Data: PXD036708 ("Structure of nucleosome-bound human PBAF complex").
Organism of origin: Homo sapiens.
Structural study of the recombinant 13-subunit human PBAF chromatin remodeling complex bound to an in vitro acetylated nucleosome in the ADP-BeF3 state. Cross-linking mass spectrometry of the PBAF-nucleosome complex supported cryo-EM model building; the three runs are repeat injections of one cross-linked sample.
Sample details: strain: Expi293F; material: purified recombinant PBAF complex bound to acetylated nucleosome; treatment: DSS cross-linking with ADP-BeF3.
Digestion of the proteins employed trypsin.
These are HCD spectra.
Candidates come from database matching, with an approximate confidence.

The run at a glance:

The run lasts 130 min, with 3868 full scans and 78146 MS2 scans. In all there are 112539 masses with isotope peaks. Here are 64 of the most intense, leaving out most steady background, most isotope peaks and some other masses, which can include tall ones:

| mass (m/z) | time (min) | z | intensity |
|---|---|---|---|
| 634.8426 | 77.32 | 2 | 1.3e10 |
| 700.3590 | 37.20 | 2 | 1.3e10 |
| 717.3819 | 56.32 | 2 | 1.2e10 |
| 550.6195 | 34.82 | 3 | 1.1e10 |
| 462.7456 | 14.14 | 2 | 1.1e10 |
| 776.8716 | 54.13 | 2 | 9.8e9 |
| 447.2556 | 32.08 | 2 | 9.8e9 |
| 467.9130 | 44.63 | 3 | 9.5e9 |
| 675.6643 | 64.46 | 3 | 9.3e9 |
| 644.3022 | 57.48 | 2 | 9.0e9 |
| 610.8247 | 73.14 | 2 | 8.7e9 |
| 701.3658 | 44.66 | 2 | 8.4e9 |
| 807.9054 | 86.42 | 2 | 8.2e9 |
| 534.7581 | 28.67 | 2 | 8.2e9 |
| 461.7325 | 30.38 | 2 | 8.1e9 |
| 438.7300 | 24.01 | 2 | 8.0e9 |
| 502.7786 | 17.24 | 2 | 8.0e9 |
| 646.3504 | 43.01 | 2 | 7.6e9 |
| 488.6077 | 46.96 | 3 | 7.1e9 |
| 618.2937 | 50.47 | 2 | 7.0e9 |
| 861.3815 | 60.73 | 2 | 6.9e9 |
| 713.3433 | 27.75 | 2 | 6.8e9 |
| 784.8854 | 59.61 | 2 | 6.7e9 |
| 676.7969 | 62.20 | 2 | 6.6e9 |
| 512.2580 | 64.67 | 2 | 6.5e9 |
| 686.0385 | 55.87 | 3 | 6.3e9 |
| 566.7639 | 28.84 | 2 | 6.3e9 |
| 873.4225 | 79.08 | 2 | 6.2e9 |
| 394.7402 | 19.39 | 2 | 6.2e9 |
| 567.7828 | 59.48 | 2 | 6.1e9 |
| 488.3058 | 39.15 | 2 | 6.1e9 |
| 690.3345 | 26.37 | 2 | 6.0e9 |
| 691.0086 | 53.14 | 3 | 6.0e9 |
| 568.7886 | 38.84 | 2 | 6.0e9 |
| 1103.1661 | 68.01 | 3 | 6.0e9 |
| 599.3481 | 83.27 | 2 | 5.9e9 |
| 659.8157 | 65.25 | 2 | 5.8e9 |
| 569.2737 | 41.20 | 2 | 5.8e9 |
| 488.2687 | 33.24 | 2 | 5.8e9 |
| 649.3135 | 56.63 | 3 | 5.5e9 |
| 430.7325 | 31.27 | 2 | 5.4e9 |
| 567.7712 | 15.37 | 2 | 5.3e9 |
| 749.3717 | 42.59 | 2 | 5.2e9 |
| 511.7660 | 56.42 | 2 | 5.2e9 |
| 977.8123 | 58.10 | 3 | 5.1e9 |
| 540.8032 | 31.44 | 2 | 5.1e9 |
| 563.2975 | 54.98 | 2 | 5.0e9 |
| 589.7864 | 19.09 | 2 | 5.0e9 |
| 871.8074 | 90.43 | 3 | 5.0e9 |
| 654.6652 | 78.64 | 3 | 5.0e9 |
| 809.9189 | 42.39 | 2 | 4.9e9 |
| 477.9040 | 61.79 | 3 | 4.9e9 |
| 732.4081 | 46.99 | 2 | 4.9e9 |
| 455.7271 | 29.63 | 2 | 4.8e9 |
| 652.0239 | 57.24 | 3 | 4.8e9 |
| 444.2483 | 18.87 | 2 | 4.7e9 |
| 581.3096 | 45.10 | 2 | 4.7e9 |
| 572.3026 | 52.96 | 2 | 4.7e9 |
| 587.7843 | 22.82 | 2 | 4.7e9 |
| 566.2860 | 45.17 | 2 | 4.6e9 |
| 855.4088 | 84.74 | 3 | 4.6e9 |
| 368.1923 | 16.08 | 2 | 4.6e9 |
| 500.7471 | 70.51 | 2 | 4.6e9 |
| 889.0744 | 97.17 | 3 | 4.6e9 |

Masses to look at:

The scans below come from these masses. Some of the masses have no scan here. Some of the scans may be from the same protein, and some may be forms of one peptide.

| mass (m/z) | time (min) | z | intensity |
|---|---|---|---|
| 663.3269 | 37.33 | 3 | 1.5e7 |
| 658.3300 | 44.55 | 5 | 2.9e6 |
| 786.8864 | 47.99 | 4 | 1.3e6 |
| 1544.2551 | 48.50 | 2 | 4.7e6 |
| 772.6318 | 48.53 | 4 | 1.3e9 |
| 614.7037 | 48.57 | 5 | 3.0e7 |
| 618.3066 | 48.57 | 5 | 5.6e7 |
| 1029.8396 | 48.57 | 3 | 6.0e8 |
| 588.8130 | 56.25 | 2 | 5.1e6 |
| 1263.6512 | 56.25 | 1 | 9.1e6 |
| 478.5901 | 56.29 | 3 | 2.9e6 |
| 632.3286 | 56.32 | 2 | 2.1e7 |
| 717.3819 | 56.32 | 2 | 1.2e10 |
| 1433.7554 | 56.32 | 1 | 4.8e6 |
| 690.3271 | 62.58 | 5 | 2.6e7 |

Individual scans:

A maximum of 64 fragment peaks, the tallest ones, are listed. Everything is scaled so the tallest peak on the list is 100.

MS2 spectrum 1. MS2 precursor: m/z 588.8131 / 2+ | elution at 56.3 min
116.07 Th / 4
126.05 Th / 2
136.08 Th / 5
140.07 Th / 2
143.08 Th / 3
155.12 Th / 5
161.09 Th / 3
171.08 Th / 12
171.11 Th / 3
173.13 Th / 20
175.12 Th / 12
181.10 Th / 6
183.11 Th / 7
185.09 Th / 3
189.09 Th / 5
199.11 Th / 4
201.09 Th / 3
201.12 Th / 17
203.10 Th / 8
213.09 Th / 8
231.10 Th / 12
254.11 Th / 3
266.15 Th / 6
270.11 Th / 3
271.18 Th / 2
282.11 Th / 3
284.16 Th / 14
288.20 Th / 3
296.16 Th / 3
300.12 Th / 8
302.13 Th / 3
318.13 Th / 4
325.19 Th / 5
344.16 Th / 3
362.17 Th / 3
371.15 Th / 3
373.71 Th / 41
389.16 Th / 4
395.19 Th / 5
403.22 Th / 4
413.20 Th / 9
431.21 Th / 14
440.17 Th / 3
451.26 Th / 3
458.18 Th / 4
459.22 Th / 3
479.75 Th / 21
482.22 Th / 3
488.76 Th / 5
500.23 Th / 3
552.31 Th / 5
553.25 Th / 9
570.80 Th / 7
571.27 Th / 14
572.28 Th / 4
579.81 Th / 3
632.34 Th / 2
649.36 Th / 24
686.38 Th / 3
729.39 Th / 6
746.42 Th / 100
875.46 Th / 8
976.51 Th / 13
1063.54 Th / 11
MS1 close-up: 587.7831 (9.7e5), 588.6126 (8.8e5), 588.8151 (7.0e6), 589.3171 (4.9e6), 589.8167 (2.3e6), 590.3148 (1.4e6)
Peak assignments:
mz,ion
175.12,y1 +R
288.20,y2 +L
451.26,y3 +Y
552.31,y4 +T
649.36,y5 +P
325.19,y5++
746.42,y6 +P
373.71,y6++
875.46,y7 +E
976.51,y8 +T
488.76,y8++
1063.54,y9 +S
201.12,b2 +IS
431.21,b4 +TE
271.18,y2-NH3
632.34,y5-NH3
729.39,y6-NH3
479.75,y8-H2O++
183.11,b2-H2O
284.16,b3-H2O
413.20,b4-H2O
173.13,a2
403.22,a4
579.81,prec-H2O++
161.09,int(ST-CO)
171.08,int(ST-H2O)
171.11,int(PT-CO)
181.10,int(PT-H2O)
189.09,int(ST)
199.11,int(PT)
203.10,int(TE-CO)
213.09,int(TE-H2O)
231.10,int(TE)
296.16,int(PPT)
300.12,int(STE-H2O)
318.13,int(STE)
344.16,int(PTY-H2O)
362.17,int(PTY)
459.22,int(PPTY)
136.08,immonium Y
Rank 1: ISTEPPTYLR (almost certain, 99%)
Protein: SWI/SNF-related matrix-associated actin-dependent regulator of chromatin subfamily B member 1 (SMARCB1, Q12824)

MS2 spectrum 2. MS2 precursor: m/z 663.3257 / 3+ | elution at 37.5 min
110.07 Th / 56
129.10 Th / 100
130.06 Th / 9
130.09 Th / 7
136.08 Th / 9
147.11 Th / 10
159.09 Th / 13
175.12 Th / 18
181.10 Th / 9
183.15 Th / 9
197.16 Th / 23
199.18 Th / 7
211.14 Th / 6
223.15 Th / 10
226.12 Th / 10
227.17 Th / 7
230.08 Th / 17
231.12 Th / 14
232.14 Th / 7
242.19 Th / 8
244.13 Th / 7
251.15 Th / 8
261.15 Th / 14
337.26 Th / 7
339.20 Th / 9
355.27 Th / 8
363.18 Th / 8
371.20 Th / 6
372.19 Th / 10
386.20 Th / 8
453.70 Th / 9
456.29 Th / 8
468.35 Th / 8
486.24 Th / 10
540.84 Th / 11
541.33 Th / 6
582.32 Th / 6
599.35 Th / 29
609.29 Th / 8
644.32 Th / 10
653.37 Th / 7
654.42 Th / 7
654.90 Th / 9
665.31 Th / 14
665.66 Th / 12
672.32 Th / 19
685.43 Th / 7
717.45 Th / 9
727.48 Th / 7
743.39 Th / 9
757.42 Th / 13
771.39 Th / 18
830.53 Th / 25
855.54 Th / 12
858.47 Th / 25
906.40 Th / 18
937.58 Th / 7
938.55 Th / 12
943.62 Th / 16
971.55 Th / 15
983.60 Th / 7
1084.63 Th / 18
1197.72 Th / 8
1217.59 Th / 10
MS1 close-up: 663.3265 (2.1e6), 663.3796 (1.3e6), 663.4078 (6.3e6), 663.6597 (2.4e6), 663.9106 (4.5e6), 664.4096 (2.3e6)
Peak assignments:
mz,ion
906.40,y8
453.70,y8++
1217.59,y11 +PTL
609.29,y11++
486.24,b4
672.32,b5 +W
771.39,b6 +V
386.20,b6++
644.32,a5
743.39,a6
110.07,immonium H
159.09,immonium W
Rank 1: RNSQWVPTLPNSSHHLD (about even, 60%)
Protein: SWI/SNF-related matrix-associated actin-dependent regulator of chromatin subfamily B member 1 (SMARCB1, Q12824), if the peptide is right

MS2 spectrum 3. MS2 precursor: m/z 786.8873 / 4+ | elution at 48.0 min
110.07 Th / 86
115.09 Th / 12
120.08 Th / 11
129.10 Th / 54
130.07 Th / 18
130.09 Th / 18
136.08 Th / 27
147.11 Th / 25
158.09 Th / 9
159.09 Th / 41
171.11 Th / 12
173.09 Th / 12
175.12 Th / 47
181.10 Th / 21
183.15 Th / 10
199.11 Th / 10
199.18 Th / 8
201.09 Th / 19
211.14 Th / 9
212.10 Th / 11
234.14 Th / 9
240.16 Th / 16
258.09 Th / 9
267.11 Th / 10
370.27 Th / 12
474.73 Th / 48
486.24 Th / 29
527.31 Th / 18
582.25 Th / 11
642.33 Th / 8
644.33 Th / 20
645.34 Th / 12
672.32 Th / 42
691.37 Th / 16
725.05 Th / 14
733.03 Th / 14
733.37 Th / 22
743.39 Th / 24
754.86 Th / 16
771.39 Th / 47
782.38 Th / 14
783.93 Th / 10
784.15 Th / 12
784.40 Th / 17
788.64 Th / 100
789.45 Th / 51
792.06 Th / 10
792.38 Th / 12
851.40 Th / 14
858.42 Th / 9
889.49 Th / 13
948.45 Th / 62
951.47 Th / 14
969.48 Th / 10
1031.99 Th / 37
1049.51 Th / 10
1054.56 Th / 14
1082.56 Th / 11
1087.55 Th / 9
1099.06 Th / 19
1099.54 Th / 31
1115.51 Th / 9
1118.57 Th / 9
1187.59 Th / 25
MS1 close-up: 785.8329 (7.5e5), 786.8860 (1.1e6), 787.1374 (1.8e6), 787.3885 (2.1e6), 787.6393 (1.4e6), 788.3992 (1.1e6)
Peak assignments:
mz,ion
175.12,y1 +R
691.37,y6
851.40,y7 +C[Carbamidomethyl]
948.45,y8 +P
474.73,y8++
1118.57,y10 +AV
1031.99,y18++
1187.59,y21++ +PTL
792.06,y21+++
486.24,b4
672.32,b5 +W
771.39,b6 +V
969.48,b8 +PT
1082.56,b9 +L
1049.51,b18++
1099.06,b19++ +V
733.03,b19+++
158.09,y1-NH3
951.47,b8-H2O
644.33,a5
743.39,a6
782.38,prec-H2O++++
171.11,int(AV)
181.10,int(PT-H2O)
183.15,int(LP-CO)
199.11,int(PT)
211.14,int(LP)
212.10,int(PN)
258.09,int(PC[Carbamidomethyl])
110.07,immonium H
159.09,immonium W
733.37,b19+++ M+1
Rank 1: RNSQWVPTLPNSSHH[Carbamidomethyl]LDAVPC[Carbamidomethyl]STTINR (less likely, 15%); alternatively RNSQWVPTLPNSSH[Carbamidomethyl]HLDAVPC[Carbamidomethyl]STTINR (less likely, 15%)
Same sequence; the site is what is uncertain.
Protein: SWI/SNF-related matrix-associated actin-dependent regulator of chromatin subfamily B member 1 (SMARCB1, Q12824), if the peptide is right

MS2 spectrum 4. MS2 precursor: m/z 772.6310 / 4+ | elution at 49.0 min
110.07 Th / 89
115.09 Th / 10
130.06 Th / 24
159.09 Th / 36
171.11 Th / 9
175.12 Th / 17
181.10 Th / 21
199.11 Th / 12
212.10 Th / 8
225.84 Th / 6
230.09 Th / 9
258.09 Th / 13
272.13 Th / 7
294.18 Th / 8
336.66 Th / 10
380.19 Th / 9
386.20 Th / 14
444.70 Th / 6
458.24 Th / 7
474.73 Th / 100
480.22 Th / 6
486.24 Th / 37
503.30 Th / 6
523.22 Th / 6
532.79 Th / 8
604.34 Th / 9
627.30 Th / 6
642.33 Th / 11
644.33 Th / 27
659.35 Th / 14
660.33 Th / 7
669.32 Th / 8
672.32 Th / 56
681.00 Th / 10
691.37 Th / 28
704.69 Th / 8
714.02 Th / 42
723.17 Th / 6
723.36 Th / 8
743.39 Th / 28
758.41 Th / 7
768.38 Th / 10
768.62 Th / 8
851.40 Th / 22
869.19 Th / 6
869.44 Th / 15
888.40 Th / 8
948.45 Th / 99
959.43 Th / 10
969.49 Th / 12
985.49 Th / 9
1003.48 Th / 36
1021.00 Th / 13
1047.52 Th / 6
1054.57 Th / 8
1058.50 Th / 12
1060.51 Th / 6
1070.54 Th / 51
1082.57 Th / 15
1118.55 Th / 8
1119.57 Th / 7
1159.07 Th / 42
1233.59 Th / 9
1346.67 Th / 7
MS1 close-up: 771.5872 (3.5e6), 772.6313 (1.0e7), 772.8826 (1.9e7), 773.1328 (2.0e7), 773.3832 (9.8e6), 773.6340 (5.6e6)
Peak assignments:
mz,ion
175.12,y1 +R
604.34,y5
691.37,y6 +S
851.40,y7 +C[Carbamidomethyl]
948.45,y8 +P
474.73,y8++
1047.52,y9 +V
1118.55,y10 +A
1233.59,y11 +D
1346.67,y12 +L
1003.48,y18++
669.32,y18+++
1159.07,y21++ +PTL
486.24,b4
672.32,b5 +W
336.66,b5++
386.20,b6++ +V
969.49,b8 +PT
1082.57,b9 +L
985.49,b17++
1021.00,b18++ +A
681.00,b18+++
1070.54,b19++ +V
714.02,b19+++
272.13,y2-NH3
532.79,b9-H2O++
458.24,a4
644.33,a5
768.38,prec-NH3++++
171.11,int(AV)
181.10,int(PT-H2O)
199.11,int(PT)
212.10,int(PN)
230.09,int(PC[Carbamidomethyl]-CO)
258.09,int(PC[Carbamidomethyl])
523.22,int(PNSSH)
110.07,immonium H
159.09,immonium W
Rank 1: RNSQWVPTLPNSSHHLDAVPC[Carbamidomethyl]STTINR (almost certain, 99%)
Protein: SWI/SNF-related matrix-associated actin-dependent regulator of chromatin subfamily B member 1 (SMARCB1, Q12824)

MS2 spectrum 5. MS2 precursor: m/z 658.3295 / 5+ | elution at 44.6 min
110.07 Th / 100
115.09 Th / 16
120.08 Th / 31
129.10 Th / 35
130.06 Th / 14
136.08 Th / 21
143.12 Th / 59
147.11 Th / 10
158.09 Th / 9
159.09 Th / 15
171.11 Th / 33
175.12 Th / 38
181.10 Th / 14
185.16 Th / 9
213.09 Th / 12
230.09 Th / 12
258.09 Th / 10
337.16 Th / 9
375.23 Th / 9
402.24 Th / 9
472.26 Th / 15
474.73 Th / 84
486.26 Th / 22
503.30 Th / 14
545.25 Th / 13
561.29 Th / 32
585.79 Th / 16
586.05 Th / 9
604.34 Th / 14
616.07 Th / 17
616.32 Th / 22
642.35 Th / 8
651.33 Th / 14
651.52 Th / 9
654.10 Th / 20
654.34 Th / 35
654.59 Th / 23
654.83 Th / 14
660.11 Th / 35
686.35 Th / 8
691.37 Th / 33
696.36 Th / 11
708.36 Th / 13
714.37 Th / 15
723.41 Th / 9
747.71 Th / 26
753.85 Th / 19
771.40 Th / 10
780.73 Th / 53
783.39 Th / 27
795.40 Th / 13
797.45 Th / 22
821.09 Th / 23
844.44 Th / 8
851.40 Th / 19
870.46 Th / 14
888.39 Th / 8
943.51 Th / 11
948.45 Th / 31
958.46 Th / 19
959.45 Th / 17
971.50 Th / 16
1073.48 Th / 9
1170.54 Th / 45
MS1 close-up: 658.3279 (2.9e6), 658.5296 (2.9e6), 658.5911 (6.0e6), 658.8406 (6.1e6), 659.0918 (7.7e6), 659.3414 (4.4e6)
Compared with scan 4, this peptide measures about 200.12 Da heavier. The peaks in common include scan 4's y1, y5, y6, y7, y8 and y8++. Moved by the same mass, divided by the ion's charge: that scan's b4 to 686.35 (b6 here), b6++ to 486.26 (b8++ here), b18+++ to 747.71 (b20+++ here), b19+++ to 780.73 (b21+++ here).
Peak assignments:
mz,ion
175.12,y1 +R
402.24,y3 +IN
503.30,y4 +T
604.34,y5 +T
691.37,y6 +S
851.40,y7 +C[Carbamidomethyl]
948.45,y8 +P
474.73,y8++
686.35,b6
971.50,b8 +WV
486.26,b8++
747.71,b20+++
780.73,b21+++ +V
158.09,y1-NH3
943.51,a8
110.07,immonium H
159.09,immonium W
Rank 1: AKRN[Deamidated]SQWVPTLPNSSHHLDAVPC[Carbamidomethyl]STTINR (more likely than not, 70%); alternatively AKRNSQ[Deamidated]WVPTLPNSSHHLDAVPC[Carbamidomethyl]STTINR (less likely, 15%)
Same sequence; the site is what is uncertain.
Protein: SWI/SNF-related matrix-associated actin-dependent regulator of chromatin subfamily B member 1 (SMARCB1, Q12824)

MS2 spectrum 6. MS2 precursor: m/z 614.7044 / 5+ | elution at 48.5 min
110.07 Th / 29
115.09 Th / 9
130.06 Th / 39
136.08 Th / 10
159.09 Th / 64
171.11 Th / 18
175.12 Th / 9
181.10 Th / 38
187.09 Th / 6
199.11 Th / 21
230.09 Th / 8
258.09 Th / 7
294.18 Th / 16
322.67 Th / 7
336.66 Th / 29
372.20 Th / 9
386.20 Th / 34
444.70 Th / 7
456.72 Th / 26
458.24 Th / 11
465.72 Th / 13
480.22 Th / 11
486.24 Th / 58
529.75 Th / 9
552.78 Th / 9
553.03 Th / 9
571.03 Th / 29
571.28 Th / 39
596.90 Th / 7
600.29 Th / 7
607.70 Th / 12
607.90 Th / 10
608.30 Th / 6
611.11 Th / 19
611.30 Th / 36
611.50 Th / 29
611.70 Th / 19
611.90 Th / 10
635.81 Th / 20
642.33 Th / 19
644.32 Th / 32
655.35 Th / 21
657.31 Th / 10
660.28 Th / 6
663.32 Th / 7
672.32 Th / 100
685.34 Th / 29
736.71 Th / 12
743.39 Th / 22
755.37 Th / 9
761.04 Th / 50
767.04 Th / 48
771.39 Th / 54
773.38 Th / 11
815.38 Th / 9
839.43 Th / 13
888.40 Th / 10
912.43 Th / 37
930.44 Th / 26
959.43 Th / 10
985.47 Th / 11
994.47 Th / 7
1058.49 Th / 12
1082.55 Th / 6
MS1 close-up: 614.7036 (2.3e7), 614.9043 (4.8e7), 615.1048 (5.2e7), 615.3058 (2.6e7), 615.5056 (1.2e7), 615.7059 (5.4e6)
Peak assignments:
mz,ion
175.12,y1 +R
930.44,y8
465.72,y8++
994.47,y18++
663.32,y18+++
767.04,y21+++ +PTL
486.24,b4
672.32,b5 +W
336.66,b5++
771.39,b6 +V
386.20,b6++
655.35,y6-H2O
815.38,y7-H2O
912.43,y8-H2O
456.72,y8-H2O++
458.24,a4
644.32,a5
743.39,a6
611.11,prec-H2O^5
611.30,prec-NH3^5
171.11,int(AV)
181.10,int(PT-H2O)
199.11,int(PT)
230.09,int(PC[Carbamidomethyl]-CO)
258.09,int(PC[Carbamidomethyl])
660.28,int(PNSSHH)
110.07,immonium H
159.09,immonium W
611.50,prec-NH3^5 M+1
611.70,prec-NH3^5 M+2
611.90,prec-NH3^5 M+3
Rank 1: RNSQWVPTLPNSSHHLDAVPC[Carbamidomethyl]ST[Dehydrated]TINR (less likely, 15%); alternatively RNSQWVPTLPNSSHHLDAVPC[Carbamidomethyl]STT[Dehydrated]INR (less likely, 15%); alternatively RNSQWVPTLPNSSHHLDAVPC[Carbamidomethyl]S[Dehydrated]TTINR (less likely, 10%)
Same sequence; the site is what is uncertain.
Protein: SWI/SNF-related matrix-associated actin-dependent regulator of chromatin subfamily B member 1 (SMARCB1, Q12824), if the peptide is right

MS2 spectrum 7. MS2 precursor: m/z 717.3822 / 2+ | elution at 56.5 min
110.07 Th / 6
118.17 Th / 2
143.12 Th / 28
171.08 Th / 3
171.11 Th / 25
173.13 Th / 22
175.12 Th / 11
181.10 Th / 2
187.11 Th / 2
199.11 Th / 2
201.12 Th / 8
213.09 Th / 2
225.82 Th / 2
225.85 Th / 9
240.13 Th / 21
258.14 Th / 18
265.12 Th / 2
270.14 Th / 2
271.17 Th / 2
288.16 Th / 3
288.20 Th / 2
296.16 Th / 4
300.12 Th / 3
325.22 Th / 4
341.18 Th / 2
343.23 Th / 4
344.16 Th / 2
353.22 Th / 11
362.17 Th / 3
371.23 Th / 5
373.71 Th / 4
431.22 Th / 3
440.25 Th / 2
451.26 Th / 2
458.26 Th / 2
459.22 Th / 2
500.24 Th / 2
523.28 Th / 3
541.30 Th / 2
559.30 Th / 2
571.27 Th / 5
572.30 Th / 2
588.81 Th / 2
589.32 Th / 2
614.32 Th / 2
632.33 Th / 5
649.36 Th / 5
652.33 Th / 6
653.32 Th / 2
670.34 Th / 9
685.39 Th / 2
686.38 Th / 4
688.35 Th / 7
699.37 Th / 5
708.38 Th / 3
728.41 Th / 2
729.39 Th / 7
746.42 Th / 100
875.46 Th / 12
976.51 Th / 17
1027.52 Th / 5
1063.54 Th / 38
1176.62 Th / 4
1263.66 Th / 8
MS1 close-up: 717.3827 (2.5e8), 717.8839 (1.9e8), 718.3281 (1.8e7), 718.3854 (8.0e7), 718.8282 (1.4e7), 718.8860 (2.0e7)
Compared with scan 1, the neutral mass is about 257.14 Da heavier. Shared peaks include that scan's y2, y3, y5, y6, y6++, y7, y8 and y9. Shifted by that mass: that scan's b2 to 458.26 (b5 here), b4 to 688.35 (b7 here).
Peak assignments:
mz,ion
175.12,y1 +R
288.20,y2 +L
451.26,y3 +Y
649.36,y5 +PT
746.42,y6 +P
373.71,y6++
875.46,y7 +E
976.51,y8 +T
1063.54,y9 +S
1176.62,y10 +I
588.81,y10++
1263.66,y11 +S
632.33,y11++
171.11,b2 +AV
258.14,b3 +S
371.23,b4 +I
458.26,b5 +S
559.30,b6 +T
688.35,b7 +E
271.17,y2-NH3
728.41,y6-H2O
729.39,y6-NH3
240.13,b3-H2O
353.22,b4-H2O
440.25,b5-H2O
541.30,b6-H2O
670.34,b7-H2O
143.12,a2
343.23,a4
708.38,prec-H2O++
173.13,int(SI-CO)
181.10,int(PT-H2O)
187.11,int(VS)
199.11,int(PT)
201.12,int(SI)
265.12,int(TY)
270.14,int(SIS-H2O)
288.16,int(SIS)
296.16,int(PPT)
344.16,int(PTY-H2O)
362.17,int(PTY)
459.22,int(PPTY)
572.30,int(PPTYL)
Rank 1: AVSISTEPPTYLR (almost certain, 99%)
Protein: SWI/SNF-related matrix-associated actin-dependent regulator of chromatin subfamily B member 1 (SMARCB1, Q12824)

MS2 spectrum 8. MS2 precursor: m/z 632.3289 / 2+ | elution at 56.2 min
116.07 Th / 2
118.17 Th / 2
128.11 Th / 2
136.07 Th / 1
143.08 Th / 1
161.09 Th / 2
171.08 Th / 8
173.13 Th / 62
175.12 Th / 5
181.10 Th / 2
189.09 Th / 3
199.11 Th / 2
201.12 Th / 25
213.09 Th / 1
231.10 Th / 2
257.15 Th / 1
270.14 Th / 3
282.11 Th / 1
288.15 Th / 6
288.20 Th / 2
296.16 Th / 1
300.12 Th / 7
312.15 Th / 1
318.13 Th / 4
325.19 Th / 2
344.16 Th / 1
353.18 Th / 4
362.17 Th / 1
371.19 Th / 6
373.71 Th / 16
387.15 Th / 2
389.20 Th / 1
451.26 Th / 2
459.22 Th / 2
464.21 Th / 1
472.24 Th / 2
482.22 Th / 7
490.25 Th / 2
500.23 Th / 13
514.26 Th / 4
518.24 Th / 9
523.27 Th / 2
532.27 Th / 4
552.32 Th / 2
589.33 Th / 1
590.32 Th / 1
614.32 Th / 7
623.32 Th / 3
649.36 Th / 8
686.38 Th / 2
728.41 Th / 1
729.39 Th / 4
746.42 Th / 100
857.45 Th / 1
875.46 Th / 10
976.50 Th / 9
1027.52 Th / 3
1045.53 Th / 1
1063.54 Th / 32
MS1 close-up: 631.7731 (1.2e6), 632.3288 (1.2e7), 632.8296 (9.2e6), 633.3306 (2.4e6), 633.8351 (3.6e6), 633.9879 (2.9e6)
Compared with scan 1, the neutral mass is about 87.03 Da heavier. Shared peaks include scan 1's y4, y5, y5++, y6, y6++, y7, y8 and y9. Shifted by that mass, divided by the ion's charge: that scan's b2 to 288.15 (b3 here), b4 to 518.24 (b5 here), y8++ to 532.27 (y9++ here).
Peak assignments:
mz,ion
175.12,y1 +R
288.20,y2 +L
451.26,y3 +Y
552.32,y4 +T
649.36,y5 +P
325.19,y5++
746.42,y6 +P
373.71,y6++
875.46,y7 +E
976.50,y8 +T
1063.54,y9 +S
532.27,y9++
201.12,b2 +SI
288.15,b3 +S
389.20,b4 +T
518.24,b5 +E
728.41,y6-H2O
729.39,y6-NH3
857.45,y7-H2O
1045.53,y9-H2O
523.27,y9-H2O++
270.14,b3-H2O
371.19,b4-H2O
500.23,b5-H2O
173.13,a2
490.25,a5
623.32,prec-H2O++
161.09,int(ST-CO)
171.08,int(ST-H2O)
181.10,int(PT-H2O)
189.09,int(ST)
199.11,int(PT)
213.09,int(TE-H2O)
231.10,int(TE)
296.16,int(PPT)
300.12,int(STE-H2O)
318.13,int(STE)
344.16,int(PTY-H2O)
362.17,int(PTY)
459.22,int(PPTY)
136.07,immonium Y
Rank 1: SISTEPPTYLR (almost certain, 99%)
Protein: SWI/SNF-related matrix-associated actin-dependent regulator of chromatin subfamily B member 1 (SMARCB1, Q12824)

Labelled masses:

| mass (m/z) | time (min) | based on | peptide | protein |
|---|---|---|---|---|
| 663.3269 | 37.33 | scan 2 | RNSQWVPTLPNSSHHLD (uncertain) | SMARCB1, if the peptide is right |
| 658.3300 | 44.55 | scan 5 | AKRN[Deamidated]SQWVPTLPNSSHHLDAVPC[Carbamidomethyl]STTINR (site uncertain) | SMARCB1 |
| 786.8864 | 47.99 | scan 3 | RNSQWVPTLPNSSHH[Carbamidomethyl]LDAVPC[Carbamidomethyl]STTINR (only a guess) | SMARCB1, if the peptide is right |
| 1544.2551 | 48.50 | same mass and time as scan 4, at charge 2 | RNSQWVPTLPNSSHHLDAVPC[Carbamidomethyl]STTINR | SMARCB1 |
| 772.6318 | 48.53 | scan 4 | RNSQWVPTLPNSSHHLDAVPC[Carbamidomethyl]STTINR | SMARCB1 |
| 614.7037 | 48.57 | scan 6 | RNSQWVPTLPNSSHHLDAVPC[Carbamidomethyl]ST[Dehydrated]TINR (only a guess) | SMARCB1, if the peptide is right |
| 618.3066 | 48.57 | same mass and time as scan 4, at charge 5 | RNSQWVPTLPNSSHHLDAVPC[Carbamidomethyl]STTINR | SMARCB1 |
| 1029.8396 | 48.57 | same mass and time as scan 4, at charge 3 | RNSQWVPTLPNSSHHLDAVPC[Carbamidomethyl]STTINR | SMARCB1 |
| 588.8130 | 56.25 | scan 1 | ISTEPPTYLR | SMARCB1 |
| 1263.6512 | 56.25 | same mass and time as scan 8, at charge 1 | SISTEPPTYLR | SMARCB1 |
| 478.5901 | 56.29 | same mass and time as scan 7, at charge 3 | AVSISTEPPTYLR | SMARCB1 |
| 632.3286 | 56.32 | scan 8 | SISTEPPTYLR | SMARCB1 |
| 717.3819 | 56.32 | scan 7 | AVSISTEPPTYLR | SMARCB1 |
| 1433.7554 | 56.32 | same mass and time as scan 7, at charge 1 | AVSISTEPPTYLR | SMARCB1 |
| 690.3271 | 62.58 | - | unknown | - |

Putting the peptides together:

- Scans 1, 4, 5, 7 and 8: 5 peptides of SWI/SNF-related matrix-associated actin-dependent regulator of chromatin subfamily B member 1 (SMARCB1, Q12824). These scans cover residues 109-121 and 125-153 of its 385 residues. Scans 2, 3 and 6 may belong here too.